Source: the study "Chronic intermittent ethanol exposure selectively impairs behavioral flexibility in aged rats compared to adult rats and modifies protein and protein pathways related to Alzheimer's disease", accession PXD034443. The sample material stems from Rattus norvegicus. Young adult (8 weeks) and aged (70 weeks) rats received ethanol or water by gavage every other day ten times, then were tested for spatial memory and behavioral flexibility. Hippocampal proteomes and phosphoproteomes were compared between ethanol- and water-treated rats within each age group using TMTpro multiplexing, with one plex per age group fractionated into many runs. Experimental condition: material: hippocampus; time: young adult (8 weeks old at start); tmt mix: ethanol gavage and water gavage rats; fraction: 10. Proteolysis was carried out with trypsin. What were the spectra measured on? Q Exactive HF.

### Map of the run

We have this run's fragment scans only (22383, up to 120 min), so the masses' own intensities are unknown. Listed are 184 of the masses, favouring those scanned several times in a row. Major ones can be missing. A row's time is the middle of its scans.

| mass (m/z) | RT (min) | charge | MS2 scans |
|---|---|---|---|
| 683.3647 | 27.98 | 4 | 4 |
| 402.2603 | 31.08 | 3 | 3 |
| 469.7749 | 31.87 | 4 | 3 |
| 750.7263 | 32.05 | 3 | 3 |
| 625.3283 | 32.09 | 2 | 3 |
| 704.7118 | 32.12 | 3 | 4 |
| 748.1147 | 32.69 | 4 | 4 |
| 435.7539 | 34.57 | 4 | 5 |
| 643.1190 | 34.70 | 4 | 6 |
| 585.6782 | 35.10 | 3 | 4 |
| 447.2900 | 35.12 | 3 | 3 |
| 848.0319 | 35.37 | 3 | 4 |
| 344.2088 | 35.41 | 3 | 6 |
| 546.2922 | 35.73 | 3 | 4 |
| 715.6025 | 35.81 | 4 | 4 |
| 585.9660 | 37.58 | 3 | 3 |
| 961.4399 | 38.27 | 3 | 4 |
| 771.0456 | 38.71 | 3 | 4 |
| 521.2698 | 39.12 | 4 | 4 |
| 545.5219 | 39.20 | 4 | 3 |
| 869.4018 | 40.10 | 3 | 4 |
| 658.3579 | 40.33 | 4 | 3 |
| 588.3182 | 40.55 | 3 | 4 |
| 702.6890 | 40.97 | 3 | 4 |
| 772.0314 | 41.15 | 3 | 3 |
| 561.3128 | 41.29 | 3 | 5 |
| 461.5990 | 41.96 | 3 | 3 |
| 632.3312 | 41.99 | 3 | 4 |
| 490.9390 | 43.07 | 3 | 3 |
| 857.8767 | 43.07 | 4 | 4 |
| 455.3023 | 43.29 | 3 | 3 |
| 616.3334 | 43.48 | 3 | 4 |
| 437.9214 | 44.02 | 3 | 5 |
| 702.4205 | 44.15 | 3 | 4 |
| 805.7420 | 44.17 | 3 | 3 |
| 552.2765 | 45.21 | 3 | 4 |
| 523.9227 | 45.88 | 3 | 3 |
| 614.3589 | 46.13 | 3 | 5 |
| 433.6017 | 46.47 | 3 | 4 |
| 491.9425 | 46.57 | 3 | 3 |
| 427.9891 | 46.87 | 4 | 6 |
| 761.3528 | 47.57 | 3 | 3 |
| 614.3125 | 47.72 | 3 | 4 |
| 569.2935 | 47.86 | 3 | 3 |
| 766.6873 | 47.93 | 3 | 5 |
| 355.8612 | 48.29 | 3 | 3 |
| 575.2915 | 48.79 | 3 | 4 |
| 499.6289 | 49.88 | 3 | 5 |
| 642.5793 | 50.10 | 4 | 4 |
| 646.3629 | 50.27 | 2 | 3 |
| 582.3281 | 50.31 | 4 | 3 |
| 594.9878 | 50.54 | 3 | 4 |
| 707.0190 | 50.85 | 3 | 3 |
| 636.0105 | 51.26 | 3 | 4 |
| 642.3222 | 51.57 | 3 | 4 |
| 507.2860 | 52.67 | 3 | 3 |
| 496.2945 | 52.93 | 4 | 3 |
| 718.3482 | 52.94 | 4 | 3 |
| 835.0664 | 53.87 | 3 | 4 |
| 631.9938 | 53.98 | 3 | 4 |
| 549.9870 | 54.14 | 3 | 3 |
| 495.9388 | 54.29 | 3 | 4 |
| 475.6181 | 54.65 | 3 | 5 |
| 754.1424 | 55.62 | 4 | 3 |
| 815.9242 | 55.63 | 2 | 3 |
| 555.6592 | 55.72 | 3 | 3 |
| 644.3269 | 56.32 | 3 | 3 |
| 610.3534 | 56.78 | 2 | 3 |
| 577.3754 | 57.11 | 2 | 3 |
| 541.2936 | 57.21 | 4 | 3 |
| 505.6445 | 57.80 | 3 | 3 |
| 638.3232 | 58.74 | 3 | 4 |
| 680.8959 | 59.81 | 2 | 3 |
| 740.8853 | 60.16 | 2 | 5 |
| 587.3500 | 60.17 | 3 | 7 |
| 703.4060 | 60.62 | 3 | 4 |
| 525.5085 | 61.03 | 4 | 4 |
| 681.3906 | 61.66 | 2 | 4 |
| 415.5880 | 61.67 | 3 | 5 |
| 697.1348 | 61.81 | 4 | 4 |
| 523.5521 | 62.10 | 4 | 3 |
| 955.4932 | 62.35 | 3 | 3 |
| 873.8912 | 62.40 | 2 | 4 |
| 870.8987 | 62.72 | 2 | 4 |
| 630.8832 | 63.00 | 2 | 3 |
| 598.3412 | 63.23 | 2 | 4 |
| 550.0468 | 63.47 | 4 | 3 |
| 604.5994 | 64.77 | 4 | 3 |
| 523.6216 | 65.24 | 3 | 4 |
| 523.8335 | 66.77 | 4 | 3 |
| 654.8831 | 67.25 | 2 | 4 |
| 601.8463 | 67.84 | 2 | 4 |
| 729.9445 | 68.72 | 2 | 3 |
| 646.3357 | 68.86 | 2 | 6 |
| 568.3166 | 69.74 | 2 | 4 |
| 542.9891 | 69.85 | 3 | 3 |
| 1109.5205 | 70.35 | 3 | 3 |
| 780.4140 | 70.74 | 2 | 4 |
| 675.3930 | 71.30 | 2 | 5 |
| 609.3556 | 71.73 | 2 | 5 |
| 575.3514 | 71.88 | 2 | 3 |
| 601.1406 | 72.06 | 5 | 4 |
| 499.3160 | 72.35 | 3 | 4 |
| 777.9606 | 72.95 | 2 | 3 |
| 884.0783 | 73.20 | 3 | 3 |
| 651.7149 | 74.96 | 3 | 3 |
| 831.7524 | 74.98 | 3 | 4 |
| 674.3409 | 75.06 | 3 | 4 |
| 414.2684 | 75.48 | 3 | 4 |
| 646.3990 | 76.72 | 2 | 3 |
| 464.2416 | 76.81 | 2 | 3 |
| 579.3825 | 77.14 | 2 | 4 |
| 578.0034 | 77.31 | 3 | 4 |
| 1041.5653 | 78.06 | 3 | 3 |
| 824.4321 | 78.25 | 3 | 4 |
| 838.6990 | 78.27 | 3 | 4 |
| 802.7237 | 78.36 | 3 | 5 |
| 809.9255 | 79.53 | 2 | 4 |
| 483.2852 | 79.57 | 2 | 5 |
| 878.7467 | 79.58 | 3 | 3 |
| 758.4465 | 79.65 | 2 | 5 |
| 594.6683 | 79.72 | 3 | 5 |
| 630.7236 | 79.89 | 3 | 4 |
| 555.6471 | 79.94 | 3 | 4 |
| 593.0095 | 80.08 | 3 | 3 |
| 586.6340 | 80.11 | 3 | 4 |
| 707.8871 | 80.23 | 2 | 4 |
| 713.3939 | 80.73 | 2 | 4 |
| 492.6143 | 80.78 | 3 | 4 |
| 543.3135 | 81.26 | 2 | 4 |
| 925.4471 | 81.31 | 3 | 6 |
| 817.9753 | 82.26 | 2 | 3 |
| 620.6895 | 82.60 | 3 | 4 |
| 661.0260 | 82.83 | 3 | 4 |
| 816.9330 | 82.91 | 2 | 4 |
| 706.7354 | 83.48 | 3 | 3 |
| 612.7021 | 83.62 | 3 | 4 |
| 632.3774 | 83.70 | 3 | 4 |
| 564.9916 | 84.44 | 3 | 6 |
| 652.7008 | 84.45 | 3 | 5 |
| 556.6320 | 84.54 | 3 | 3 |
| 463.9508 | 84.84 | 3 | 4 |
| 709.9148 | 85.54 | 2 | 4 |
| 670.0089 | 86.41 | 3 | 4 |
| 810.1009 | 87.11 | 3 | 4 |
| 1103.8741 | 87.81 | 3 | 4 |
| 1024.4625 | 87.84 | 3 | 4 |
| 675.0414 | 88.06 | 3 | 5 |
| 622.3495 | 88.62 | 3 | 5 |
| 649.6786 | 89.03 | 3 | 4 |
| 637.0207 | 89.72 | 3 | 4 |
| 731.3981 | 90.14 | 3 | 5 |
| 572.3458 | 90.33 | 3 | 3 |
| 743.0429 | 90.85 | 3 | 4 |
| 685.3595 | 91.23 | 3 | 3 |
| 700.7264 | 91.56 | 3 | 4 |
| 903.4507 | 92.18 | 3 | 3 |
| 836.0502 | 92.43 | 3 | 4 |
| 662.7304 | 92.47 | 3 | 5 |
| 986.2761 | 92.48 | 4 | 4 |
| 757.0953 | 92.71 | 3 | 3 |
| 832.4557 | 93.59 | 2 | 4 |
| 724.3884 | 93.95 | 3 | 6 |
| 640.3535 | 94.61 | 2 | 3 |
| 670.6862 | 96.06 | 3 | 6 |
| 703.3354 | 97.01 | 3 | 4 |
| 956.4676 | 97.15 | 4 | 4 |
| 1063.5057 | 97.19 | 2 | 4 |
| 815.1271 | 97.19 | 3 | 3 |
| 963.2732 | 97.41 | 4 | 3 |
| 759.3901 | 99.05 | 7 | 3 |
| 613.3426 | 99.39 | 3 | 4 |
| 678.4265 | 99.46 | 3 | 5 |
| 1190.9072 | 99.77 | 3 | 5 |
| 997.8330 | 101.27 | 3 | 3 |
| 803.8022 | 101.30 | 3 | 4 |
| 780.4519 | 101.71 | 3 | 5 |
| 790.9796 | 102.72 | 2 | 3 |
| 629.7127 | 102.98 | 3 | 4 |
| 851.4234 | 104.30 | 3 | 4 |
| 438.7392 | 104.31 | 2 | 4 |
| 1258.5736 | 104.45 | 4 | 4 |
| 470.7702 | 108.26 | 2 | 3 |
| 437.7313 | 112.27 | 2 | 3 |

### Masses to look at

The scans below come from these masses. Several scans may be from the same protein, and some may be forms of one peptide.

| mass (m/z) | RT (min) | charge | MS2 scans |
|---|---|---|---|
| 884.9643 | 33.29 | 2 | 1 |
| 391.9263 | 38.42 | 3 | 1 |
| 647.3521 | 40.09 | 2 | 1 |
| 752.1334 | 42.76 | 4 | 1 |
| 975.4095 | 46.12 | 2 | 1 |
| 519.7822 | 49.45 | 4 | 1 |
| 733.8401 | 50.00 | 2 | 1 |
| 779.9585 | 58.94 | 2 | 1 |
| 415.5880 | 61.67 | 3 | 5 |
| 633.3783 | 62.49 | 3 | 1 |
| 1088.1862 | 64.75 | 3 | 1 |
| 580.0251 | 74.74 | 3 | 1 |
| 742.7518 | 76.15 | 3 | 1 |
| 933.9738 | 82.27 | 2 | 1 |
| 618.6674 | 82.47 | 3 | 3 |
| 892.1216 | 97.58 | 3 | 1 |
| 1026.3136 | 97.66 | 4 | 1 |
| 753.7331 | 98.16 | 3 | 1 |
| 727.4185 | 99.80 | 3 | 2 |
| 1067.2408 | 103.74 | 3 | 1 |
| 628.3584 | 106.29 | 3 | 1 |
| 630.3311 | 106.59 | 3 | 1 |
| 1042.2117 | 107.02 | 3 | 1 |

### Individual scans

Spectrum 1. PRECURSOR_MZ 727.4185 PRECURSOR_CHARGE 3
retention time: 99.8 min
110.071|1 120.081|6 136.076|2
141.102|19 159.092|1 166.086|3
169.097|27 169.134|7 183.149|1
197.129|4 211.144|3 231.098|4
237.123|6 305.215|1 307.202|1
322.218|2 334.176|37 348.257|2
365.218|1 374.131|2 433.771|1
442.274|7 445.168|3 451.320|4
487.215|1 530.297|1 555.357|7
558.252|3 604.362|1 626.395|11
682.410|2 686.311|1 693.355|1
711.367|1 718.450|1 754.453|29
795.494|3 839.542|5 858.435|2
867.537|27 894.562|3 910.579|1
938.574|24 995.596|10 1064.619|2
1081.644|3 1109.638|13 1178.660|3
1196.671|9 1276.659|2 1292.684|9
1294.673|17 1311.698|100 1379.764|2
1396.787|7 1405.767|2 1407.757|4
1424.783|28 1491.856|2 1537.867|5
Marked peaks: 166.086 [y1+ +F] | 237.123 [y2+ +A] | 334.176 [y3+ +P] | 530.297 [y5+ +PV] | 442.274 [b1+ +[TMTpro]-H] | 555.357 [b2+ +I] | 626.395 [b3+ +A] | 754.453 [b4+ +Q] | 867.537 [b5+ +L] | 938.574 [b6+ +A] | 995.596 [b7+ +G] | 1109.638 [b8+ +N] | 1196.671 [b9+ +S] | 1311.698 [b10+ +D] | 1424.783 [b11+ +L] | 1537.867 [b12+ +I] | 1178.660 [b9-H2O+] | 1294.673 [b10-NH3+] | 1407.757 [b11-NH3+] | 839.542 [a5+] | 910.579 [a6+] | 1081.644 [a8+] | 1396.787 [a11+] | 141.102 [int. PA-CO] | 169.097 [int. PA] | 169.134 [int. PV-CO] | 183.149 [int. LP-CO] | 197.129 [int. PV] | 211.144 [int. LP] | 365.218 [int. PVPA] | 374.131 [int. GNSD] | 110.071 [immonium H] | 120.081 [immonium F] | 305.215 [cleaved tag]
Likeliest peptide: [TMTpro]-HIAQLAGNSDLILPVPAF
Est. probability: 0.99
Protein: Gamma-enolase (Eno2, P07323)

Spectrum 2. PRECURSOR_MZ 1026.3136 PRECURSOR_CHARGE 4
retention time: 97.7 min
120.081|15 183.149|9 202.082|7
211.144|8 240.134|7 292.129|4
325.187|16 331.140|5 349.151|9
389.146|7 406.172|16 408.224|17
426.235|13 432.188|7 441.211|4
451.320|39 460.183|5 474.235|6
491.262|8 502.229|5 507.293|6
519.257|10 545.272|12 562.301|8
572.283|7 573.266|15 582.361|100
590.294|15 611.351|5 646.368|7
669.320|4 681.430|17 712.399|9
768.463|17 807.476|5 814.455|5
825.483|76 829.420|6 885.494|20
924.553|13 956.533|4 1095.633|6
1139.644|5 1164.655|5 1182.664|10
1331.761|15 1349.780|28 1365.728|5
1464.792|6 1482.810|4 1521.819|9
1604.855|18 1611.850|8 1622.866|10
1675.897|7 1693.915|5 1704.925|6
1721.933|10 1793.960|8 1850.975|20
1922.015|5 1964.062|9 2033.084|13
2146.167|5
Marked peaks: 451.320 [y1+ +K[TMTpro]] | 582.361 [y2+ +M] | 681.430 [y3+ +V] | 768.463 [y4+ +S] | 825.483 [y5+ +G] | 924.553 [y6+ +V] | 1139.644 [y8+ +NT] | 1349.780 [y10+ +PL] | 202.082 [b2+ +NS] | 349.151 [b3+ +F] | 406.172 [b4+ +G] | 519.257 [b5+ +L] | 590.294 [b6+ +A] | 829.420 [b9+ +PAA] | 807.476 [y5-H2O+] | 1331.761 [y10-H2O+] | 331.140 [b3-H2O+] | 389.146 [b4-NH3+] | 502.229 [b5-NH3+] | 572.283 [b6-H2O+] | 573.266 [b6-NH3+] | 491.262 [a5+] | 562.301 [a6+] | 183.149 [int. PL-CO] | 211.144 [int. PL] | 240.134 [int. APA] | 292.129 [int. SFG] | 325.187 [int. PLN] | 426.235 [int. PLNT] | 441.211 [int. PNQT] | 646.368 [int. PLQVHA] | 669.320 [int. PNQTVE] | 120.081 [immonium F]
Likeliest peptide: NSFGLAPAAPLQVHAPLSPNQTVEISLPLNTVGSVMK[TMTpro]
Est. probability: 0.90
Protein: AP-1 complex subunit beta-1 (Ap1b1, P52303)

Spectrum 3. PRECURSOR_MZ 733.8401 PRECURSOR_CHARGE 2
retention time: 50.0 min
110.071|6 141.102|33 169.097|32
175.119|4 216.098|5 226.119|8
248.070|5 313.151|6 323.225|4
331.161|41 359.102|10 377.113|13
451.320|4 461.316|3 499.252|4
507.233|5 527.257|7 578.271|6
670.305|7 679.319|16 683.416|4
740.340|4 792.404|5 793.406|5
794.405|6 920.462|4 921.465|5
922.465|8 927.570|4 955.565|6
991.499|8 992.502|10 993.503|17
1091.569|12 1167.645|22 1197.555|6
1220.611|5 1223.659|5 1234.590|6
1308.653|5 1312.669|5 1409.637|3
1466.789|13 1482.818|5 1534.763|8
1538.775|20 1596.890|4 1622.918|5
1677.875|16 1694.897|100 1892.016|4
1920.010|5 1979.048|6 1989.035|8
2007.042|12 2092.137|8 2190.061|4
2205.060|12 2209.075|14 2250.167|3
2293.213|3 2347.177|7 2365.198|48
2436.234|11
Marked peaks: 175.119 [y1+ +R] | 507.233 [y5+] | 578.271 [y6+ +A] | 679.319 [y7+ +T] | 792.404 [y8+ +L] | 920.462 [y9+ +Q] | 991.499 [y10+ +A] | 248.070 [b2+ +C[Carbamidomethyl]S] | 377.113 [b3+ +E] | 331.161 [y7-H2O++] | 359.102 [b3-H2O+] | 793.406 [y8+ iso1]
Likeliest peptide: C[Carbamidomethyl]SEVAQLTAGMSGR
Est. probability: 0.99
Protein: ATPase family AAA domain-containing protein 3A (Atad3a, Q3KRE0)

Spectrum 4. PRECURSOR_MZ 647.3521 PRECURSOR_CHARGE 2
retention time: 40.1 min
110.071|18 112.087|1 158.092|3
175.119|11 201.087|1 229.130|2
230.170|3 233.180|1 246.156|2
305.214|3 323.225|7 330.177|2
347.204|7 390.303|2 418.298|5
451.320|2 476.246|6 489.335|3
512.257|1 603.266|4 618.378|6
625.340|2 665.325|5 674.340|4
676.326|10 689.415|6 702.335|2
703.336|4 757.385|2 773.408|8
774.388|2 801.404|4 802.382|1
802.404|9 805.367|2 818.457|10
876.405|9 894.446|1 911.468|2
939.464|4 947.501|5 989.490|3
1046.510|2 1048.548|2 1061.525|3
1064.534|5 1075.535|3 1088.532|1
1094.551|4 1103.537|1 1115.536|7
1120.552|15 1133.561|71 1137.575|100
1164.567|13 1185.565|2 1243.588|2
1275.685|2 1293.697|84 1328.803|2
Marked peaks: 175.119 [y1+ +R] | 246.156 [y2+ +A] | 347.204 [y3+ +T] | 476.246 [y4+ +E] | 676.326 [y6+ +AE] | 805.367 [y7+ +E] | 876.405 [y8+ +A] | 418.298 [b1+ +[TMTpro]-L] | 489.335 [b2+ +A] | 618.378 [b3+ +E] | 689.415 [b4+ +A] | 818.457 [b5+ +E] | 947.501 [b6+ +E] | 1048.548 [b7+ +T] | 158.092 [y1-NH3+] | 229.130 [y2-NH3+] | 330.177 [y3-NH3+] | 390.303 [a1+] | 1293.697 [parent+] | 112.087 [immonium R-NH3] | 305.214 [cleaved tag]
Likeliest peptide: [TMTpro]-LAEAEETAR
Est. probability: 0.99
Protein: Cell cycle and apoptosis regulator 2 (Ccar2, F1LM55)

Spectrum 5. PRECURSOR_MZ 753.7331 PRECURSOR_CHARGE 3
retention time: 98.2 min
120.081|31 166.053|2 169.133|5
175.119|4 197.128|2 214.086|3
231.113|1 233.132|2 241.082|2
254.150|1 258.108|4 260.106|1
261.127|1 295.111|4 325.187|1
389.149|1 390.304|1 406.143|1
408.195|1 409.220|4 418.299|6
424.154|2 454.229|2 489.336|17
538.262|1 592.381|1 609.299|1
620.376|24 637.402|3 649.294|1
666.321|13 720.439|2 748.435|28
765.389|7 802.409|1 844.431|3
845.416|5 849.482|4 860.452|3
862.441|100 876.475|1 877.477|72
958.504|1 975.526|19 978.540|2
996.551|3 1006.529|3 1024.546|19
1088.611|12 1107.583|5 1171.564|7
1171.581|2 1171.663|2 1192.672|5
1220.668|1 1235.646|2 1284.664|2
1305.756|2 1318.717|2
Marked peaks: 175.119 [y1+ +R] | 409.220 [y3+ +SF] | 538.262 [y4+ +E] | 609.299 [y5+ +A] | 666.321 [y6+ +G] | 765.389 [y7+ +V] | 862.441 [y8+ +P] | 975.526 [y9+ +L] | 1088.611 [y10+ +I] | 1235.646 [y11+ +M[Oxidation]] | 418.299 [b1+ +[TMTpro]-L] | 489.336 [b2+ +A] | 620.376 [b3+ +M] | 748.435 [b4+ +Q] | 877.477 [b5+ +E] | 1024.546 [b6+ +F] | 1171.581 [b7+ +M[Oxidation]] | 1284.664 [b8+ +I] | 649.294 [y6-NH3+] | 844.431 [y8-H2O+] | 845.416 [y8-NH3+] | 958.504 [y9-NH3+] | 1318.717 [y12-CH4SO+] | 860.452 [b5-NH3+] | 1006.529 [b6-H2O+] | 1107.583 [b7-CH4SO+] | 1220.668 [b8-CH4SO+] | 390.304 [a1+] | 592.381 [a3+] | 720.439 [a4+] | 849.482 [a5+] | 996.551 [a6+] | 169.133 [int. PV-CO] | 197.128 [int. PV] | 233.132 [int. M[Oxidation]I-CO] | 254.150 [int. PVG] | 258.108 [int. QE] | 260.106 [int. MQ] | 261.127 [int. M[Oxidation]I] | 295.111 [int. FM[Oxidation]] | 325.187 [int. PVGA] | 389.149 [int. MQE] | 406.143 [int. EFM[Oxidation]-H2O] | 408.195 [int. FM[Oxidation]I] | 424.154 [int. EFM[Oxidation]] | 454.229 [int. PVGAE] | 120.081 [immonium F]
Likeliest peptide: [TMTpro]-LAMQEFM[Oxidation]ILPVGAESFR
Est. probability: 0.99
Protein: Gamma-enolase (Eno2, P07323)

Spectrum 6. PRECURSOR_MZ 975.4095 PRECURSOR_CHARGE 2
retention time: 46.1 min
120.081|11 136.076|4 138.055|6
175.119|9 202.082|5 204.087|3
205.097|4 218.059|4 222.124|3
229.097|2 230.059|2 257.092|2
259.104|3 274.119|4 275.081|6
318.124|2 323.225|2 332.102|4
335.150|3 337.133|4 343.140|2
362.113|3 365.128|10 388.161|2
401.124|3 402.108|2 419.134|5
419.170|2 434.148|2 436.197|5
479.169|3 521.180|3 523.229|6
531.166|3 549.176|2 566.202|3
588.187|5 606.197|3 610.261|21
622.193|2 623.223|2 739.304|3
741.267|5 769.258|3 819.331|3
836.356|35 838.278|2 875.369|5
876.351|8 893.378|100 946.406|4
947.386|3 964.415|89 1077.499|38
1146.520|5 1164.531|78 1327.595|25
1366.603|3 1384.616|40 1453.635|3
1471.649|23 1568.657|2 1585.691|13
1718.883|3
Marked peaks: 175.119 [y1+ +R] | 335.150 [y2+ +C[Carbamidomethyl]] | 436.197 [y3+ +T] | 523.229 [y4+ +S] | 610.261 [y5+ +S] | 739.304 [y6+ +E] | 836.356 [y7+ +P] | 893.378 [y8+ +G] | 964.415 [y9+ +A] | 1077.499 [y10+ +L] | 1164.531 [y11+ +S] | 1327.595 [y12+ +Y] | 1384.616 [y13+ +G] | 1471.649 [y14+ +S] | 1585.691 [y15+ +N] | 205.097 [b2+ +FG] | 365.128 [b3+ +C[Carbamidomethyl]] | 479.169 [b4+ +N] | 566.202 [b5+ +S] | 623.223 [b6+ +G] | 318.124 [y2-NH3+] | 419.170 [y3-NH3+] | 819.331 [y7-NH3+] | 875.369 [y8-H2O+] | 876.351 [y8-NH3+] | 946.406 [y9-H2O+] | 947.386 [y9-NH3+] | 1146.520 [y11-H2O+] | 1366.603 [y13-H2O+] | 1453.635 [y14-H2O+] | 1568.657 [y15-NH3+] | 549.176 [b5-NH3+] | 606.197 [b6-NH3+] | 769.258 [b7-NH3+] | 337.133 [a3+] | 202.082 [int. NS] | 218.059 [int. GC[Carbamidomethyl]] | 259.104 [int. NSG] | 275.081 [int. C[Carbamidomethyl]N] | 332.102 [int. GC[Carbamidomethyl]N] | 362.113 [int. C[Carbamidomethyl]NS] | 419.134 [int. GC[Carbamidomethyl]NS] | 120.081 [immonium F] | 136.076 [immonium Y]
Likeliest peptide: FGC[Carbamidomethyl]NSGYSLAGPESSTC[Carbamidomethyl]R
Est. probability: 0.99
Protein: Sushi domain containing 2 (Susd2, A0A0G2K0Q8)

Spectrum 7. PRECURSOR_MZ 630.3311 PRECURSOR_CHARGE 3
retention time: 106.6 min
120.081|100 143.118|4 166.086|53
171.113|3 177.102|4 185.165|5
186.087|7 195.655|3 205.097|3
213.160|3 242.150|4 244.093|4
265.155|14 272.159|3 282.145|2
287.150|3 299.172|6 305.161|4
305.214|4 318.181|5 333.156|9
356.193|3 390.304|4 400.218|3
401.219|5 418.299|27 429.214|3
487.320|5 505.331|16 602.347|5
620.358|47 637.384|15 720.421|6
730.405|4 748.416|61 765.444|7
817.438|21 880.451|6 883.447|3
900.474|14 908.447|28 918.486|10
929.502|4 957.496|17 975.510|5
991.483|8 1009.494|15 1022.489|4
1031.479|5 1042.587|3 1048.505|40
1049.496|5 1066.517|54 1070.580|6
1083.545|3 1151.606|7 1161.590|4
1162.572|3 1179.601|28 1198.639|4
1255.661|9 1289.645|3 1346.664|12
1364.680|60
Marked peaks: 166.086 [y1+ +F] | 265.155 [y2+ +V] | 418.299 [b1+ +[TMTpro]-L] | 505.331 [b2+ +S] | 620.358 [b3+ +D] | 748.416 [b4+ +Q] | 908.447 [b5+ +C[Carbamidomethyl]] | 1009.494 [b6+ +T] | 1066.517 [b7+ +G] | 1179.601 [b8+ +L] | 1364.680 [b10+ +QG] | 487.320 [b2-H2O+] | 602.347 [b3-H2O+] | 730.405 [b4-H2O+] | 991.483 [b6-H2O+] | 1048.505 [b7-H2O+] | 1049.496 [b7-NH3+] | 1161.590 [b8-H2O+] | 1162.572 [b8-NH3+] | 1289.645 [b9-H2O+] | 1346.664 [b10-H2O+] | 390.304 [a1+] | 720.421 [a4+] | 880.451 [a5+] | 1151.606 [a8+] | 143.118 [int. GL-CO] | 171.113 [int. GL] | 177.102 [int. GF-CO] | 185.165 [int. LV-CO] | 186.087 [int. QG] | 205.097 [int. GF] | 213.160 [int. LV] | 242.150 [int. LQ] | 244.093 [int. DQ] | 272.159 [int. TGL] | 299.172 [int. GLQ] | 318.181 [int. GFL] | 333.156 [int. QGF] | 356.193 [int. GLQG] | 400.218 [int. TGLQ] | 120.081 [immonium F] | 305.214 [cleaved tag]
Likeliest peptide: [TMTpro]-LSDQC[Carbamidomethyl]TGLQGFLVF
Est. probability: 0.99
Protein: Tubulin alpha-4A chain (Tuba4a, Q5XIF6)

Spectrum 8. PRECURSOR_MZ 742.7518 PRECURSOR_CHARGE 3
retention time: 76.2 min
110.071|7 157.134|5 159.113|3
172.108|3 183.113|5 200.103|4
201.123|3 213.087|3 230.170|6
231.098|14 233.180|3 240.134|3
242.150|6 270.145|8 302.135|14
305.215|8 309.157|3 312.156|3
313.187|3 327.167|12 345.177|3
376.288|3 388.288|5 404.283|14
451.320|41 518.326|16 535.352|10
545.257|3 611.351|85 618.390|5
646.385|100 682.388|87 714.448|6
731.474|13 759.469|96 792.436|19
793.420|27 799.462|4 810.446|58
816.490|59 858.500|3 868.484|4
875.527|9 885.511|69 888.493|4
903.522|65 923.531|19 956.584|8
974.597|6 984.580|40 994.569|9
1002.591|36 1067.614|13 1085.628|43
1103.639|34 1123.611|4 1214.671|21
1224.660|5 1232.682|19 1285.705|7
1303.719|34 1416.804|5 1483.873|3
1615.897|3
Marked peaks: 451.320 [y1+ +K[TMTpro]] | 611.351 [y2+ +C[Carbamidomethyl]] | 682.388 [y3+ +A] | 810.446 [y4+ +Q] | 923.531 [y5+ +I] | 994.569 [y6+ +A] | 1123.611 [y7+ +E] | 1224.660 [y8+ +T] | 404.283 [b1+ +[TMTpro]-V] | 518.326 [b2+ +N] | 646.385 [b3+ +Q] | 759.469 [b4+ +I] | 816.490 [b5+ +G] | 903.522 [b6+ +S] | 1002.591 [b7+ +V] | 1103.639 [b8+ +T] | 1232.682 [b9+ +E] | 1303.719 [b10+ +A] | 1416.804 [b11+ +I] | 1615.897 [b13+ +QA] | 792.436 [y4-H2O+] | 793.420 [y4-NH3+] | 799.462 [b5-NH3+] | 885.511 [b6-H2O+] | 984.580 [b7-H2O+] | 1085.628 [b8-H2O+] | 1214.671 [b9-H2O+] | 1285.705 [b10-H2O+] | 376.288 [a1+] | 618.390 [a3+] | 731.474 [a4+] | 875.527 [a6+] | 974.597 [a7+] | 172.108 [int. QA-CO] | 183.113 [int. VT-H2O] | 200.103 [int. QA] | 201.123 [int. VT] | 213.087 [int. TE-H2O] | 231.098 [int. TE] | 242.150 [int. QI] | 302.135 [int. TEA] | 313.187 [int. AIQ] | 345.177 [int. GSVT] | 305.215 [cleaved tag]
Likeliest peptide: [TMTpro]-VNQIGSVTEAIQAC[Carbamidomethyl]K[TMTpro]
Est. probability: 0.99
Protein: Gamma-enolase (Eno2, P07323)

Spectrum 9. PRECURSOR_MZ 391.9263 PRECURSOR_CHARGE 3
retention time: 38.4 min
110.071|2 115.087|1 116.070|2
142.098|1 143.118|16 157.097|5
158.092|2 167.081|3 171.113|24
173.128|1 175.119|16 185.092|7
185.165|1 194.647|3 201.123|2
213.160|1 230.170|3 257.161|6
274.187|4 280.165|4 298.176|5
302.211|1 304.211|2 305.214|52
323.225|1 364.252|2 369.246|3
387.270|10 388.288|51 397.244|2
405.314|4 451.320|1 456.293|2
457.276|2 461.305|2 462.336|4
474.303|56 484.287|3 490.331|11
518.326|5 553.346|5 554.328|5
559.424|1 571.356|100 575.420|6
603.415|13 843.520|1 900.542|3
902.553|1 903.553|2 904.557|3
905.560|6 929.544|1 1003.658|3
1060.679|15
Marked peaks: 175.119 [y1+ +R] | 274.187 [y2+ +V] | 387.270 [y3+ +L] | 474.303 [y4+ +S] | 571.356 [y5+ +P] | 1003.658 [y6+ +K[TMTpro]] | 1060.679 [y7+ +G] | 171.113 [b2+ +LG] | 603.415 [b3+ +K[TMTpro]] | 302.211 [b3++] | 158.092 [y1-NH3+] | 257.161 [y2-NH3+] | 456.293 [y4-H2O+] | 457.276 [y4-NH3+] | 553.346 [y5-H2O+] | 554.328 [y5-NH3+] | 143.118 [a2+] | 575.420 [a3+] | 157.097 [int. PS-CO] | 167.081 [int. PS-H2O] | 173.128 [int. SL-CO] | 185.092 [int. PS] | 185.165 [int. LV-CO] | 201.123 [int. SL] | 213.160 [int. LV] | 280.165 [int. PSL-H2O] | 298.176 [int. PSL] | 397.244 [int. PSLV] | 462.336 [int. GK[TMTpro]-CO] | 490.331 [int. GK[TMTpro]] | 305.214 [cleaved tag]
Likeliest peptide: LGK[TMTpro]PSLVR
Est. probability: 0.99
Protein: ATPase family AAA domain-containing protein 3A (Atad3a, Q3KRE0)

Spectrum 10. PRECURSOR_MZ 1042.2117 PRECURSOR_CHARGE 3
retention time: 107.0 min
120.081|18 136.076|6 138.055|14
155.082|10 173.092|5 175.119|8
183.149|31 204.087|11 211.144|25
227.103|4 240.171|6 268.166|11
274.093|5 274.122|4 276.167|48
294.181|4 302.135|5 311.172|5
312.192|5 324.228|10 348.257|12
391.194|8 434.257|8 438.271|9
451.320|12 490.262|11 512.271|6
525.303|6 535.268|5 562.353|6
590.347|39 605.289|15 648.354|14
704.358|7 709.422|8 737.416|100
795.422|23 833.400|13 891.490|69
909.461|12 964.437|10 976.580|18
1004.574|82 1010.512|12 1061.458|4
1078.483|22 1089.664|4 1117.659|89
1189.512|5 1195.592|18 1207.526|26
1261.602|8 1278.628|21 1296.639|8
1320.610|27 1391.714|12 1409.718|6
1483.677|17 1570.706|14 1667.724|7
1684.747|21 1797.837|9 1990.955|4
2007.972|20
Marked peaks: 175.119 [y1+ +R] | 276.167 [y2+ +T] | 391.194 [y3+ +D] | 490.262 [y4+ +V] | 605.289 [y5+ +D] | 704.358 [y6+ +V] | 833.400 [y7+ +E] | 964.437 [y8+ +M] | 1078.483 [y9+ +N] | 1207.526 [y10+ +E] | 1320.610 [y11+ +L] | 1483.677 [y12+ +Y] | 1570.706 [y13+ +S] | 1684.747 [y14+ +N] | 1797.837 [y15+ +L] | 2007.972 [y17+ +PI] | 434.257 [b1+ +[TMTpro]-E] | 590.347 [b3+ +GV] | 737.416 [b4+ +F] | 891.490 [b6+ +PG] | 1004.574 [b7+ +L] | 1117.659 [b8+ +I] | 1061.458 [y9-NH3+] | 1189.512 [y10-H2O+] | 1667.724 [y14-NH3+] | 1990.955 [y17-NH3+] | 562.353 [a3+] | 709.422 [a4+] | 976.580 [a7+] | 1089.664 [a8+] | 155.082 [int. PG] | 183.149 [int. IP-CO] | 211.144 [int. IP] | 268.166 [int. PGL] | 324.228 [int. LIP] | 438.271 [int. PILN] | 525.303 [int. PILNS] | 120.081 [immonium F] | 136.076 [immonium Y]
Likeliest peptide: [TMTpro]-EGVFPGLIPILNSYLENMEVDVDTR
Est. probability: 0.99
Protein: Glutamate--cysteine ligase catalytic subunit (Gclc, P19468)

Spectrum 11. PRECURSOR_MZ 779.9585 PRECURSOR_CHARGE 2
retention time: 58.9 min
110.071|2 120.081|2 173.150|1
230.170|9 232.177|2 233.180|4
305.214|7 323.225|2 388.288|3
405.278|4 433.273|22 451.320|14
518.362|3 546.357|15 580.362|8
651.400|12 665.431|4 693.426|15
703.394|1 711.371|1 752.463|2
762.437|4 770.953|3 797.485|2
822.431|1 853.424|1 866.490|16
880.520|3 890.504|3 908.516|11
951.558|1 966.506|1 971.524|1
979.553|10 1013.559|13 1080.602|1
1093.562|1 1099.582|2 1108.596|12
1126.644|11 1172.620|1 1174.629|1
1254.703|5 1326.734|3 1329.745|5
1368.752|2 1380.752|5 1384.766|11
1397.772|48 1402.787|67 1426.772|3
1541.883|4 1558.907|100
Marked peaks: 451.320 [y1+ +K[TMTpro]] | 580.362 [y2+ +E] | 651.400 [y3+ +A] | 866.490 [y5+ +SQ] | 1013.559 [y6+ +F] | 1126.644 [y7+ +L] | 433.273 [b1+ +[TMTpro]-Q] | 546.357 [b2+ +L] | 693.426 [b3+ +F] | 908.516 [b5+ +SQ] | 979.553 [b6+ +A] | 1108.596 [b7+ +E] | 890.504 [b5-H2O+] | 405.278 [a1+] | 518.362 [a2+] | 665.431 [a3+] | 880.520 [a5+] | 951.558 [a6+] | 1080.602 [a7+] | 770.953 [parent-H2O++] | 1558.907 [parent+] | 120.081 [immonium F] | 305.214 [cleaved tag]
Likeliest peptide: [TMTpro]-QLFSQAEK[TMTpro]
Est. probability: 0.99
Protein: Leucine zipper transcription factor-like protein 1 (Lztfl1, Q562C6)

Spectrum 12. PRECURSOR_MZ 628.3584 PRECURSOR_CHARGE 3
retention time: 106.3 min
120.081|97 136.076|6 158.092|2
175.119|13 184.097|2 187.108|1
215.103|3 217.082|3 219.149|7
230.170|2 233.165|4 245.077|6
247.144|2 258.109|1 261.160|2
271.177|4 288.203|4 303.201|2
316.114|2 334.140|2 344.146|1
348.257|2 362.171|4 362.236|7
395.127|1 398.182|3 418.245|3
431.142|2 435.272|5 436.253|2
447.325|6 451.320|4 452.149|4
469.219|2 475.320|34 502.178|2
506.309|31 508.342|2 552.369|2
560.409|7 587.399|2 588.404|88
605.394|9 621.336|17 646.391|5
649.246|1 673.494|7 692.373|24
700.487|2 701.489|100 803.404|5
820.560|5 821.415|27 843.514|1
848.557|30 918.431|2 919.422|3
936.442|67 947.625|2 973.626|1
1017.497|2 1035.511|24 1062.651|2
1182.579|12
Marked peaks: 175.119 [y1+ +R] | 288.203 [y2+ +L] | 435.272 [y3+ +F] | 506.309 [y4+ +A] | 621.336 [y5+ +D] | 692.373 [y6+ +A] | 821.415 [y7+ +E] | 936.442 [y8+ +D] | 1035.511 [y9+ +V] | 1182.579 [y10+ +F] | 362.236 [b1+ +[TMTpro]-G] | 475.320 [b2+ +L] | 588.404 [b3+ +L] | 701.489 [b4+ +L] | 848.557 [b5+ +F] | 947.625 [b6+ +V] | 1062.651 [b7+ +D] | 158.092 [y1-NH3+] | 271.177 [y2-NH3+] | 418.245 [y3-NH3+] | 803.404 [y7-H2O+] | 918.431 [y8-H2O+] | 919.422 [y8-NH3+] | 1017.497 [y9-H2O+] | 447.325 [a2+] | 560.409 [a3+] | 673.494 [a4+] | 820.560 [a5+] | 187.108 [int. VD-CO] | 215.103 [int. VD] | 217.082 [int. DE-CO] | 219.149 [int. FV-CO] | 233.165 [int. LF-CO] | 245.077 [int. DE] | 247.144 [int. FV] | 258.109 [int. ADA] | 261.160 [int. LF] | 316.114 [int. DEA] | 334.140 [int. DAF] | 344.146 [int. VDE] | 362.171 [int. FVD] | 431.142 [int. DEAD] | 120.081 [immonium F]
Likeliest peptide: [TMTpro]-GLLLFVDEADAFLR
Est. probability: 0.99
Protein: ATPase family AAA domain-containing protein 3A (Atad3a, Q3KRE0)

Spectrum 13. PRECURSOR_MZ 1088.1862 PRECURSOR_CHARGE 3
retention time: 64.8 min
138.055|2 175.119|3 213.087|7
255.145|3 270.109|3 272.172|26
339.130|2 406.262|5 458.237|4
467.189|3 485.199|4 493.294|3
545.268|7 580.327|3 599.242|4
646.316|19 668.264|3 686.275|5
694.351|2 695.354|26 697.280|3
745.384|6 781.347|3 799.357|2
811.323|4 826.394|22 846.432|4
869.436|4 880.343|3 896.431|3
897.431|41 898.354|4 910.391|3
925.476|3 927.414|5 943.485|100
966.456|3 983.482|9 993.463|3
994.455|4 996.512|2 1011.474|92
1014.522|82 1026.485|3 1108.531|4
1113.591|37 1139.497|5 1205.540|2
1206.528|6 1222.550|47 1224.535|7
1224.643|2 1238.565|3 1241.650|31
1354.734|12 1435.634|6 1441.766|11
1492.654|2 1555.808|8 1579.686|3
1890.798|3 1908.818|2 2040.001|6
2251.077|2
Marked peaks: 175.119 [y1+ +R] | 272.172 [y2+ +P] | 458.237 [y4+ +GE] | 545.268 [y5+ +S] | 646.316 [y6+ +T] | 745.384 [y7+ +V] | 846.432 [y8+ +T] | 943.485 [y9+ +P] | 1014.522 [y10+ +A] | 1113.591 [y11+ +V] | 1241.650 [y12+ +Q] | 1354.734 [y13+ +L] | 1441.766 [y14+ +S] | 1555.808 [y15+ +N] | 2040.001 [y20+] | 406.262 [b1+ +[TMTpro]-T] | 493.294 [b2+ +S] | 580.327 [b3+ +S] | 695.354 [b4+ +D] | 826.394 [b5+ +M] | 897.431 [b6+ +A] | 1011.474 [b7+ +N] | 1108.531 [b8+ +P] | 1435.634 [b11+ +DPD] | 1492.654 [b12+ +G] | 1579.686 [b13+ +S] | 1908.818 [b16+ +QNS] | 255.145 [y2-NH3+] | 925.476 [y9-H2O+] | 996.512 [y10-H2O+] | 993.463 [b7-H2O+] | 994.455 [b7-NH3+] | 1205.540 [b9-H2O+] | 1206.528 [b9-NH3+] | 1890.798 [b16-H2O+] | 869.436 [a6+] | 983.482 [a7+] | 213.087 [int. PD] | 270.109 [int. PDG] | 485.199 [int. PDGSQ] | 599.242 [int. PDGSQN]
Likeliest peptide: [TMTpro]-TSSDMANPDPDGSQNSLQVAPTVTSGEPR
Est. probability: 0.99
Protein: Membrane-associated phosphatidylinositol transfer protein 1 (Pitpnm1, Q5U2N3)

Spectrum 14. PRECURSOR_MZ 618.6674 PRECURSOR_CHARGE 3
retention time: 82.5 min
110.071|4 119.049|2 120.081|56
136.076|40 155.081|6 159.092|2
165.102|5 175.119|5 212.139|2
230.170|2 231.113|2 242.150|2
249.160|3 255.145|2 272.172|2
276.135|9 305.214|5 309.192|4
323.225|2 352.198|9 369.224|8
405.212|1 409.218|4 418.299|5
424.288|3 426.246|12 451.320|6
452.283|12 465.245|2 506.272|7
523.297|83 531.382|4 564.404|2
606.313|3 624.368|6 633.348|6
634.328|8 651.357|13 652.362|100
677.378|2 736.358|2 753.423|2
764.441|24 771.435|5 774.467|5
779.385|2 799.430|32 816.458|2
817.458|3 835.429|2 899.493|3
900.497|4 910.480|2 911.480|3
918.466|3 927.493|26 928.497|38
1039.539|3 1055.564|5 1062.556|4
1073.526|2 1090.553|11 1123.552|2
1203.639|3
Marked peaks: 175.119 [y1+ +R] | 272.172 [y2+ +P] | 369.224 [y3+ +P] | 426.246 [y4+ +G] | 523.297 [y5+ +P] | 651.357 [y6+ +Q] | 764.441 [y7+ +L] | 1055.564 [y9+ +QY] | 452.283 [b1+ +[TMTpro]-F] | 652.362 [b3+ +AE] | 799.430 [b4+ +F] | 927.493 [b5+ +Q] | 1090.553 [b6+ +Y] | 1203.639 [b7+ +L] | 255.145 [y2-NH3+] | 352.198 [y3-NH3+] | 409.218 [y4-NH3+] | 506.272 [y5-NH3+] | 634.328 [y6-NH3+] | 1073.526 [b6-NH3+] | 424.288 [a1+] | 624.368 [a3+] | 771.435 [a4+] | 899.493 [a5+] | 1062.556 [a6+] | 155.081 [int. PG] | 242.150 [int. LQ] | 276.135 [int. FQ] | 405.212 [int. QYL] | 120.081 [immonium F] | 136.076 [immonium Y] | 305.214 [cleaved tag]
Likeliest peptide: [TMTpro]-FAEFQYLQPGPPR
Est. probability: 0.99
Protein: Cell cycle and apoptosis regulator 2 (Ccar2, F1LM55)

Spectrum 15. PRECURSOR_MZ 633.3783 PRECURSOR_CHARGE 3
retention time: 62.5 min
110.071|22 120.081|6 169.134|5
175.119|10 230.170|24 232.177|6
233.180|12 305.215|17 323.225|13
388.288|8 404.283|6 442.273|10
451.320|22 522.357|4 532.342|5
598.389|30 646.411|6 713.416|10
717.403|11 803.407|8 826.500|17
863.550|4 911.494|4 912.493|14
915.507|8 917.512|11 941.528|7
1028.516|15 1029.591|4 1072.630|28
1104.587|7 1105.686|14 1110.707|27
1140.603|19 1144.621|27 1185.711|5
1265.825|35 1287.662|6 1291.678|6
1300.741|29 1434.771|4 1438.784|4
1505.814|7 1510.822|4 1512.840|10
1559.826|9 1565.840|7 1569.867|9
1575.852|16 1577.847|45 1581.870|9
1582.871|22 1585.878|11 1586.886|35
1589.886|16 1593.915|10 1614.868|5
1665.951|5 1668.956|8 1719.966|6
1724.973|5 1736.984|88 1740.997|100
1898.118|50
Marked peaks: 451.320 [y1+ +K[TMTpro]] | 598.389 [y2+ +F] | 713.416 [y3+ +D] | 826.500 [y4+ +L] | 941.528 [y5+ +D] | 1104.587 [y6+ +Y] | 1072.630 [b4+] | 1185.711 [b5+ +L] | 1300.741 [b6+ +D] | 1898.118 [parent+] | 120.081 [immonium F] | 305.215 [cleaved tag]
Likeliest peptide: [TMTpro]-GK[TMTpro]YDLDFK[TMTpro]
Est. probability: 0.99
Protein: Gamma-enolase (Eno2, P07323) (or a close relative)

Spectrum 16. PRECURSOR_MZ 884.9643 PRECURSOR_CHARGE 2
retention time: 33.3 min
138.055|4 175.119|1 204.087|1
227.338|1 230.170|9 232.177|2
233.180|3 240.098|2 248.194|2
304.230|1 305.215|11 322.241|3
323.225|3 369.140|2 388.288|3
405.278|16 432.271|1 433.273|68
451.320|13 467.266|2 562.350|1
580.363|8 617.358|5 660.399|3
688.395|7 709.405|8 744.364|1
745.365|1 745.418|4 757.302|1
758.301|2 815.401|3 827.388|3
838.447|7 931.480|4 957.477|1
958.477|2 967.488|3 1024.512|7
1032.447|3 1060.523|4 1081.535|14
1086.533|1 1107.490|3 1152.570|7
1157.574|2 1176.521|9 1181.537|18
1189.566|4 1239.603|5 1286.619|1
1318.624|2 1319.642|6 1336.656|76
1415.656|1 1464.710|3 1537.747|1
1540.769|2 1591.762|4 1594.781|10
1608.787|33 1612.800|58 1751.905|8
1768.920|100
Marked peaks: 451.320 [y1+ +K[TMTpro]] | 580.363 [y2+ +E] | 709.405 [y3+ +E] | 838.447 [y4+ +E] | 967.488 [y5+ +E] | 1024.512 [y6+ +G] | 1081.535 [y7+ +G] | 1152.570 [y8+ +A] | 1239.603 [y9+ +S] | 1336.656 [y10+ +P] | 433.273 [b1+ +[TMTpro]-Q] | 617.358 [b3+ +PS] | 688.395 [b4+ +A] | 745.418 [b5+ +G] | 931.480 [b7+ +GE] | 1060.523 [b8+ +E] | 1189.566 [b9+ +E] | 562.350 [y2-H2O+] | 405.278 [a1+] | 660.399 [a4+] | 1768.920 [parent+] | 305.215 [cleaved tag]
Likeliest peptide: [TMTpro]-QPSAGGEEEEK[TMTpro]
Est. probability: 0.99
Protein: Cell cycle and apoptosis regulator 2 (Ccar2, F1LM55)

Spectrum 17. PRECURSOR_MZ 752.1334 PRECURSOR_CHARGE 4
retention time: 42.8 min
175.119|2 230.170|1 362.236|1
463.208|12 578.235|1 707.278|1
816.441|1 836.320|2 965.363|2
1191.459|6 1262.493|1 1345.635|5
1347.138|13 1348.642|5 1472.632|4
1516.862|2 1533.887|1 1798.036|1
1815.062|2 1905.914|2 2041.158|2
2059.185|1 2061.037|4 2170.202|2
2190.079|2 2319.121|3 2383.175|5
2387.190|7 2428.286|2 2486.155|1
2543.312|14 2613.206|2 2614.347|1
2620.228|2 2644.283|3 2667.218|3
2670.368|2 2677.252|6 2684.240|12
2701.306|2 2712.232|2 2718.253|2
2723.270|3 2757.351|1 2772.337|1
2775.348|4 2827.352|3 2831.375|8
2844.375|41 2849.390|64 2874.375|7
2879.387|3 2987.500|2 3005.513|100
Marked peaks: 175.119 [y1+ +R] | 463.208 [y4+ +AGC[Carbamidomethyl]] | 578.235 [y5+ +D] | 707.278 [y6+ +E] | 836.320 [y7+ +E] | 965.363 [y8+ +E] | 1191.459 [y10+ +PE] | 1262.493 [y11+ +A] | 1472.632 [y13+ +PL] | 2061.037 [y15+ +K[TMTpro]R] | 2190.079 [y16+ +E] | 2319.121 [y17+ +E] | 2644.283 [y20+ +PVE] | 362.236 [b1+ +[TMTpro]-G] | 816.441 [b5+] | 1533.887 [b8+ +EK[TMTpro]R] | 1815.062 [b11+ +PLA] | 2041.158 [b13+ +PE] | 2170.202 [b14+ +E] | 2428.286 [b16+ +EE] | 2543.312 [b17+ +D] | 2614.347 [b18+ +A] | 1516.862 [b8-NH3+] | 1798.036 [b11-NH3+] | 3005.513 [parent+]
Likeliest peptide: [TMTpro]-GPVEEEK[TMTpro]RPLAPEEEEDAGC[Carbamidomethyl]R
Est. probability: 0.99
Protein: Protein FAM131B (Fam131b, Q568Z1)

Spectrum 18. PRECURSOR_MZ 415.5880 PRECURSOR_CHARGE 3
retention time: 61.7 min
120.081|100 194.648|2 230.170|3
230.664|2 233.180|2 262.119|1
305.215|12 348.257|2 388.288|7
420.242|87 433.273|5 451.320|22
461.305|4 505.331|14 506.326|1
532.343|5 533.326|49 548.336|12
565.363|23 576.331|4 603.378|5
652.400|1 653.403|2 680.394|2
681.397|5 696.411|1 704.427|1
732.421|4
Marked peaks: no assignments
Likeliest peptide: not identified

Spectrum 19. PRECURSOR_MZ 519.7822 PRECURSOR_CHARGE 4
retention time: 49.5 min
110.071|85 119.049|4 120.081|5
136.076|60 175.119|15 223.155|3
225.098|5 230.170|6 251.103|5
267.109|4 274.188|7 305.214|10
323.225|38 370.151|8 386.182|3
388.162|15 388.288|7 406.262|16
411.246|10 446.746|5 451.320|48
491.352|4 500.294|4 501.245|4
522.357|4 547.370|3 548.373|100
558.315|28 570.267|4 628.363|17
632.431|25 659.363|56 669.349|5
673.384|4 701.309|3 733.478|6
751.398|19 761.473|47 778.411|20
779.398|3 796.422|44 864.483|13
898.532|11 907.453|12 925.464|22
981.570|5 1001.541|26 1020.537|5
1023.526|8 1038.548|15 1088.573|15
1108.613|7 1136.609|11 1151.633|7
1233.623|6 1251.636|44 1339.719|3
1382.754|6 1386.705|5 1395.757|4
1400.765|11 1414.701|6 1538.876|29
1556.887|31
Marked peaks: 451.320 [y1+ +K[TMTpro]] | 548.373 [y2+ +P] | 446.746 [b5++] | 1023.526 [b6+ +M] | 1136.609 [b7+ +L] | 1251.636 [b8+ +D] | 1414.701 [b9+ +Y] | 1233.623 [b8-H2O+] | 1108.613 [a7+] | 1386.705 [a9+] | 110.071 [immonium H] | 136.076 [immonium Y] | 305.214 [cleaved tag]
Likeliest peptide: [TMTpro]-YSHISMLDYNPK[TMTpro]
Est. probability: 0.99
Protein: Noelin (Olfm1, Q62609)

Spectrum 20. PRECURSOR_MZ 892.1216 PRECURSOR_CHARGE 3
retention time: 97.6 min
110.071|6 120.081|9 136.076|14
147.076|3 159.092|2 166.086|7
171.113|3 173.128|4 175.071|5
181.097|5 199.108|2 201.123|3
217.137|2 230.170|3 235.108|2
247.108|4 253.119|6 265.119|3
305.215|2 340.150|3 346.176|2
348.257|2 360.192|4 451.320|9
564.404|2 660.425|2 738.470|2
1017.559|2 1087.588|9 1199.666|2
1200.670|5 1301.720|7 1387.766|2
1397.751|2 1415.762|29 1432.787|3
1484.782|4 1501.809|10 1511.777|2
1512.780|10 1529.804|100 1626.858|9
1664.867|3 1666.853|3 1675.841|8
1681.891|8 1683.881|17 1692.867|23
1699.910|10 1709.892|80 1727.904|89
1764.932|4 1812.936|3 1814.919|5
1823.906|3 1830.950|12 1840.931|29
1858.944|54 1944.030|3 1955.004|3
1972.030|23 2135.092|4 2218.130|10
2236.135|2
Marked peaks: 166.086 [y1+ +F] | 253.119 [y2+ +S] | 340.150 [y3+ +S] | 1087.588 [b6+] | 1200.670 [b7+ +L] | 1301.720 [b8+ +T] | 1415.762 [b9+ +N] | 1529.804 [b10+ +N] | 1626.858 [b11+ +P] | 1727.904 [b12+ +T] | 1858.944 [b13+ +M] | 1972.030 [b14+ +I] | 2135.092 [b15+ +Y] | 2236.135 [b16+ +T] | 235.108 [y2-H2O+] | 1397.751 [b9-H2O+] | 1512.780 [b10-NH3+] | 1709.892 [b12-H2O+] | 1840.931 [b13-H2O+] | 1955.004 [b14-NH3+] | 2218.130 [b16-H2O+] | 1387.766 [a9+] | 1501.809 [a10+] | 1699.910 [a12+] | 1830.950 [a13+] | 1944.030 [a14+] | 147.076 [int. SS-CO] | 171.113 [int. PT-CO] | 173.128 [int. TV-CO] | 175.071 [int. SS] | 181.097 [int. PT-H2O] | 199.108 [int. PT] | 201.123 [int. TV] | 247.108 [int. YT-H2O] | 265.119 [int. YT] | 120.081 [immonium F] | 136.076 [immonium Y] | 159.092 [immonium W] | 305.215 [cleaved tag]
Likeliest peptide: [TMTpro]-WVRPEDLTNNPTMIYTVSSF
Est. probability: 0.99
Protein: Calpain-7 (Capn7, Q499T5)

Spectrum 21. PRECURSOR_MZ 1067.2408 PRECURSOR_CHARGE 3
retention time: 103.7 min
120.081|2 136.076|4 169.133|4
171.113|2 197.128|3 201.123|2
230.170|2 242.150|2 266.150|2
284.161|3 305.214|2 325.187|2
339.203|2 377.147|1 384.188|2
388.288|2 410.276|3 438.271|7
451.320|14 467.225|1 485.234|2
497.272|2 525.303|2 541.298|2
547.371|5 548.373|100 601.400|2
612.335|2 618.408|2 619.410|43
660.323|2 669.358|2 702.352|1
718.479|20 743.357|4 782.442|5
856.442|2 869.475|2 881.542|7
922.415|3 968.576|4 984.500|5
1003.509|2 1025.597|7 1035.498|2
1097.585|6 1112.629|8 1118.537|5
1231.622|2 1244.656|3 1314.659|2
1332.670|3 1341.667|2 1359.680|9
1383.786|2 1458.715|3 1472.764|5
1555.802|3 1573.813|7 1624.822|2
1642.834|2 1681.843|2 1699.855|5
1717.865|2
Marked peaks: 451.320 [y1+ +K[TMTpro]] | 548.373 [y2+ +P] | 619.410 [y3+ +A] | 718.479 [y4+ +V] | 881.542 [y5+ +Y] | 968.576 [y6+ +S] | 1025.597 [y7+ +G] | 1112.629 [y8+ +S] | 1383.786 [y11+ +GTL] | 171.113 [b2+ +LG] | 242.150 [b3+ +A] | 339.203 [b4+ +P] | 438.271 [b5+ +V] | 525.303 [b6+ +S] | 612.335 [b7+ +S] | 669.358 [b8+ +G] | 782.442 [b9+ +L] | 869.475 [b10+ +S] | 984.500 [b11+ +D] | 1097.585 [b12+ +L] | 1244.656 [b13+ +F] | 1359.680 [b14+ +D] | 1472.764 [b15+ +L] | 1573.813 [b16+ +T] | 1717.865 [b18+ +SG] | 601.400 [y3-H2O+] | 1341.667 [b14-H2O+] | 1555.802 [b16-H2O+] | 1642.834 [b17-H2O+] | 1699.855 [b18-H2O+] | 410.276 [a5+] | 169.133 [int. PV-CO] | 197.128 [int. PV] | 201.123 [int. LS] | 266.150 [int. PVS-H2O] | 284.161 [int. PVS] | 325.187 [int. GAPV] | 541.298 [int. PVSSGL] | 120.081 [immonium F] | 136.076 [immonium Y] | 305.214 [cleaved tag]
Likeliest peptide: LGAPVSSGLSDLFDLTSGVGTLSGSYVAPK[TMTpro]
Est. probability: 0.99
Protein: AP-1 complex subunit beta-1 (Ap1b1, P52303)

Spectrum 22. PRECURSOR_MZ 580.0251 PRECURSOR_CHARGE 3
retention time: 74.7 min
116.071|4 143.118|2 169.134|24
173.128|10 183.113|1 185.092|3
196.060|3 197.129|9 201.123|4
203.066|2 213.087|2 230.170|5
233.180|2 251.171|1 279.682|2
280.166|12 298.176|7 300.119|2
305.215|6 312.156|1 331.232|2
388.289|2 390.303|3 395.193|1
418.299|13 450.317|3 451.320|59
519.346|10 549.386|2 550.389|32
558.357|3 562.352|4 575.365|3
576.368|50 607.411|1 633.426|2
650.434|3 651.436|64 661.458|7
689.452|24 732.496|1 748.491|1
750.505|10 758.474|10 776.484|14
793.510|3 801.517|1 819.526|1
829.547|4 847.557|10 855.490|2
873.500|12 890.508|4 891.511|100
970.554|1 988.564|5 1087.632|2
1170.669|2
Marked peaks: 451.320 [y1+ +K[TMTpro]] | 550.389 [y2+ +V] | 651.436 [y3+ +T] | 750.505 [y4+ +V] | 847.557 [y5+ +P] | 418.299 [b1+ +[TMTpro]-L] | 519.346 [b2+ +T] | 576.368 [b3+ +G] | 689.452 [b4+ +I] | 776.484 [b5+ +S] | 891.511 [b6+ +D] | 988.564 [b7+ +P] | 1087.632 [b8+ +V] | 633.426 [y3-H2O+] | 732.496 [y4-H2O+] | 829.547 [y5-H2O+] | 558.357 [b3-H2O+] | 758.474 [b5-H2O+] | 873.500 [b6-H2O+] | 970.554 [b7-H2O+] | 1170.669 [b9-H2O+] | 390.303 [a1+] | 661.458 [a4+] | 748.491 [a5+] | 169.134 [int. PV-CO] | 173.128 [int. IS-CO] | 183.113 [int. IS-H2O] | 185.092 [int. DP-CO] | 197.129 [int. PV] | 201.123 [int. IS] | 203.066 [int. SD] | 213.087 [int. DP] | 280.166 [int. PVT-H2O] | 298.176 [int. PVT] | 300.119 [int. SDP] | 312.156 [int. DPV] | 305.215 [cleaved tag]
Likeliest peptide: [TMTpro]-LTGISDPVTVK[TMTpro]
Est. probability: 0.99
Protein: Noelin (Olfm1, Q62609)

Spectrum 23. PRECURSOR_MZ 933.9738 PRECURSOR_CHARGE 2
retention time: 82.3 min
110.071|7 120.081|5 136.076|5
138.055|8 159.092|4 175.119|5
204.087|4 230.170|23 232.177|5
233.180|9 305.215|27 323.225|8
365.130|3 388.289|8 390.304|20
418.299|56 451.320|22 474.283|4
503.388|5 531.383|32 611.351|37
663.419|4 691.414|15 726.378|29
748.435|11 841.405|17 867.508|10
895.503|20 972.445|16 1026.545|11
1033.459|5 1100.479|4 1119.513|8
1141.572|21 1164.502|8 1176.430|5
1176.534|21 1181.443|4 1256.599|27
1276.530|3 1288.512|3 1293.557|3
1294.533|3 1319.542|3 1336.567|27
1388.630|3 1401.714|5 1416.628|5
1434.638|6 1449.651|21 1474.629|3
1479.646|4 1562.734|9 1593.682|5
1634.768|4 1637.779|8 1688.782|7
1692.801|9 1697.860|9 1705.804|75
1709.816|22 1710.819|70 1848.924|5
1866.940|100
Marked peaks: 451.320 [y1+ +K[TMTpro]] | 611.351 [y2+ +C[Carbamidomethyl]] | 726.378 [y3+ +D] | 841.405 [y4+ +D] | 972.445 [y5+ +M] | 1119.513 [y6+ +F] | 1176.534 [y7+ +G] | 1336.567 [y8+ +C[Carbamidomethyl]] | 1449.651 [y9+ +I] | 418.299 [b1+ +[TMTpro]-L] | 531.383 [b2+ +I] | 691.414 [b3+ +C[Carbamidomethyl]] | 748.435 [b4+ +G] | 895.503 [b5+ +F] | 1026.545 [b6+ +M] | 1141.572 [b7+ +D] | 1256.599 [b8+ +D] | 1416.628 [b9+ +C[Carbamidomethyl]] | 1319.542 [y8-NH3+] | 390.304 [a1+] | 503.388 [a2+] | 663.419 [a3+] | 867.508 [a5+] | 1388.630 [a9+] | 1866.940 [parent+] | 365.130 [int. C[Carbamidomethyl]GF] | 120.081 [immonium F] | 305.215 [cleaved tag]
Likeliest peptide: [TMTpro]-LIC[Carbamidomethyl]GFMDDC[Carbamidomethyl]K[TMTpro]
Est. probability: 0.99
Protein: Golgi apparatus protein 1 (Glg1, Q62638)

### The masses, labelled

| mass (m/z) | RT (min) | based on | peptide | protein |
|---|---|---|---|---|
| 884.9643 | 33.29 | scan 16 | [TMTpro]-QPSAGGEEEEK[TMTpro] | Ccar2 |
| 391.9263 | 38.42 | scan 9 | LGK[TMTpro]PSLVR | Atad3a |
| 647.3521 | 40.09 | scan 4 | [TMTpro]-LAEAEETAR | Ccar2 |
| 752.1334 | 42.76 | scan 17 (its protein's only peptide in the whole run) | [TMTpro]-GPVEEEK[TMTpro]RPLAPEEEEDAGC[Carbamidomethyl]R | Fam131b (rests on one peptide) |
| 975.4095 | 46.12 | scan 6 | FGC[Carbamidomethyl]NSGYSLAGPESSTC[Carbamidomethyl]R | Susd2 |
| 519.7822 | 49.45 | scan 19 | [TMTpro]-YSHISMLDYNPK[TMTpro] | Olfm1 |
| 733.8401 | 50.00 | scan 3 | C[Carbamidomethyl]SEVAQLTAGMSGR | Atad3a |
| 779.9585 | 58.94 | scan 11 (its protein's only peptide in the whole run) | [TMTpro]-QLFSQAEK[TMTpro] | Lztfl1 (rests on one peptide) |
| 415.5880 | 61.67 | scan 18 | unassigned | - |
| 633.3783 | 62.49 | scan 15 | [TMTpro]-GK[TMTpro]YDLDFK[TMTpro] | Eno2 (or a close relative) |
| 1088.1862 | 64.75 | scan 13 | [TMTpro]-TSSDMANPDPDGSQNSLQVAPTVTSGEPR | Pitpnm1 |
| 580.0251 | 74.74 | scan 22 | [TMTpro]-LTGISDPVTVK[TMTpro] | Olfm1 |
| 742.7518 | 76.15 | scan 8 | [TMTpro]-VNQIGSVTEAIQAC[Carbamidomethyl]K[TMTpro] | Eno2 |
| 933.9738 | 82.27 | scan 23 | [TMTpro]-LIC[Carbamidomethyl]GFMDDC[Carbamidomethyl]K[TMTpro] | Glg1 |
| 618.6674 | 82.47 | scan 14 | [TMTpro]-FAEFQYLQPGPPR | Ccar2 |
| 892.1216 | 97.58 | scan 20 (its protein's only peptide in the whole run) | [TMTpro]-WVRPEDLTNNPTMIYTVSSF | Capn7 (rests on one peptide) |
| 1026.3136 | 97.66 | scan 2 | NSFGLAPAAPLQVHAPLSPNQTVEISLPLNTVGSVMK[TMTpro] | Ap1b1 |
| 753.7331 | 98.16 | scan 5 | [TMTpro]-LAMQEFM[Oxidation]ILPVGAESFR | Eno2 |
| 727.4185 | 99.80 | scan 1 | [TMTpro]-HIAQLAGNSDLILPVPAF | Eno2 |
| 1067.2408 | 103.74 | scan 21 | LGAPVSSGLSDLFDLTSGVGTLSGSYVAPK[TMTpro] | Ap1b1 |
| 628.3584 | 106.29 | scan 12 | [TMTpro]-GLLLFVDEADAFLR | Atad3a |
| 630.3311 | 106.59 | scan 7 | [TMTpro]-LSDQC[Carbamidomethyl]TGLQGFLVF | Tuba4a |
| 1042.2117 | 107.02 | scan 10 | [TMTpro]-EGVFPGLIPILNSYLENMEVDVDTR | Gclc |

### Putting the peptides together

- Scans 1, 5, 8 and 15: 4 peptides of Gamma-enolase (Eno2, P07323). These scans cover residues 133-150, 163-179, 255-262 and 344-358 of its 434 residues. 1 of the peptides could also come from a close relative.
- Scans 2 and 21: 2 peptides of AP-1 complex subunit beta-1 (Ap1b1, P52303). These scans cover residues 694-723 and 772-808 of its 949 residues.
- Scans 3, 9 and 12: 3 peptides of ATPase family AAA domain-containing protein 3A (Atad3a, Q3KRE0). These scans cover residues 278-285, 404-417 and 514-527 of its 591 residues.
- Scans 4, 14 and 16: 3 peptides of Cell cycle and apoptosis regulator 2 (Ccar2, F1LM55). These scans cover residues 405-417, 623-633 and 867-875 of its 922 residues.
- Scans 19 and 22: 2 peptides of Noelin (Olfm1, Q62609). These scans cover residues 230-240 and 446-457 of its 485 residues.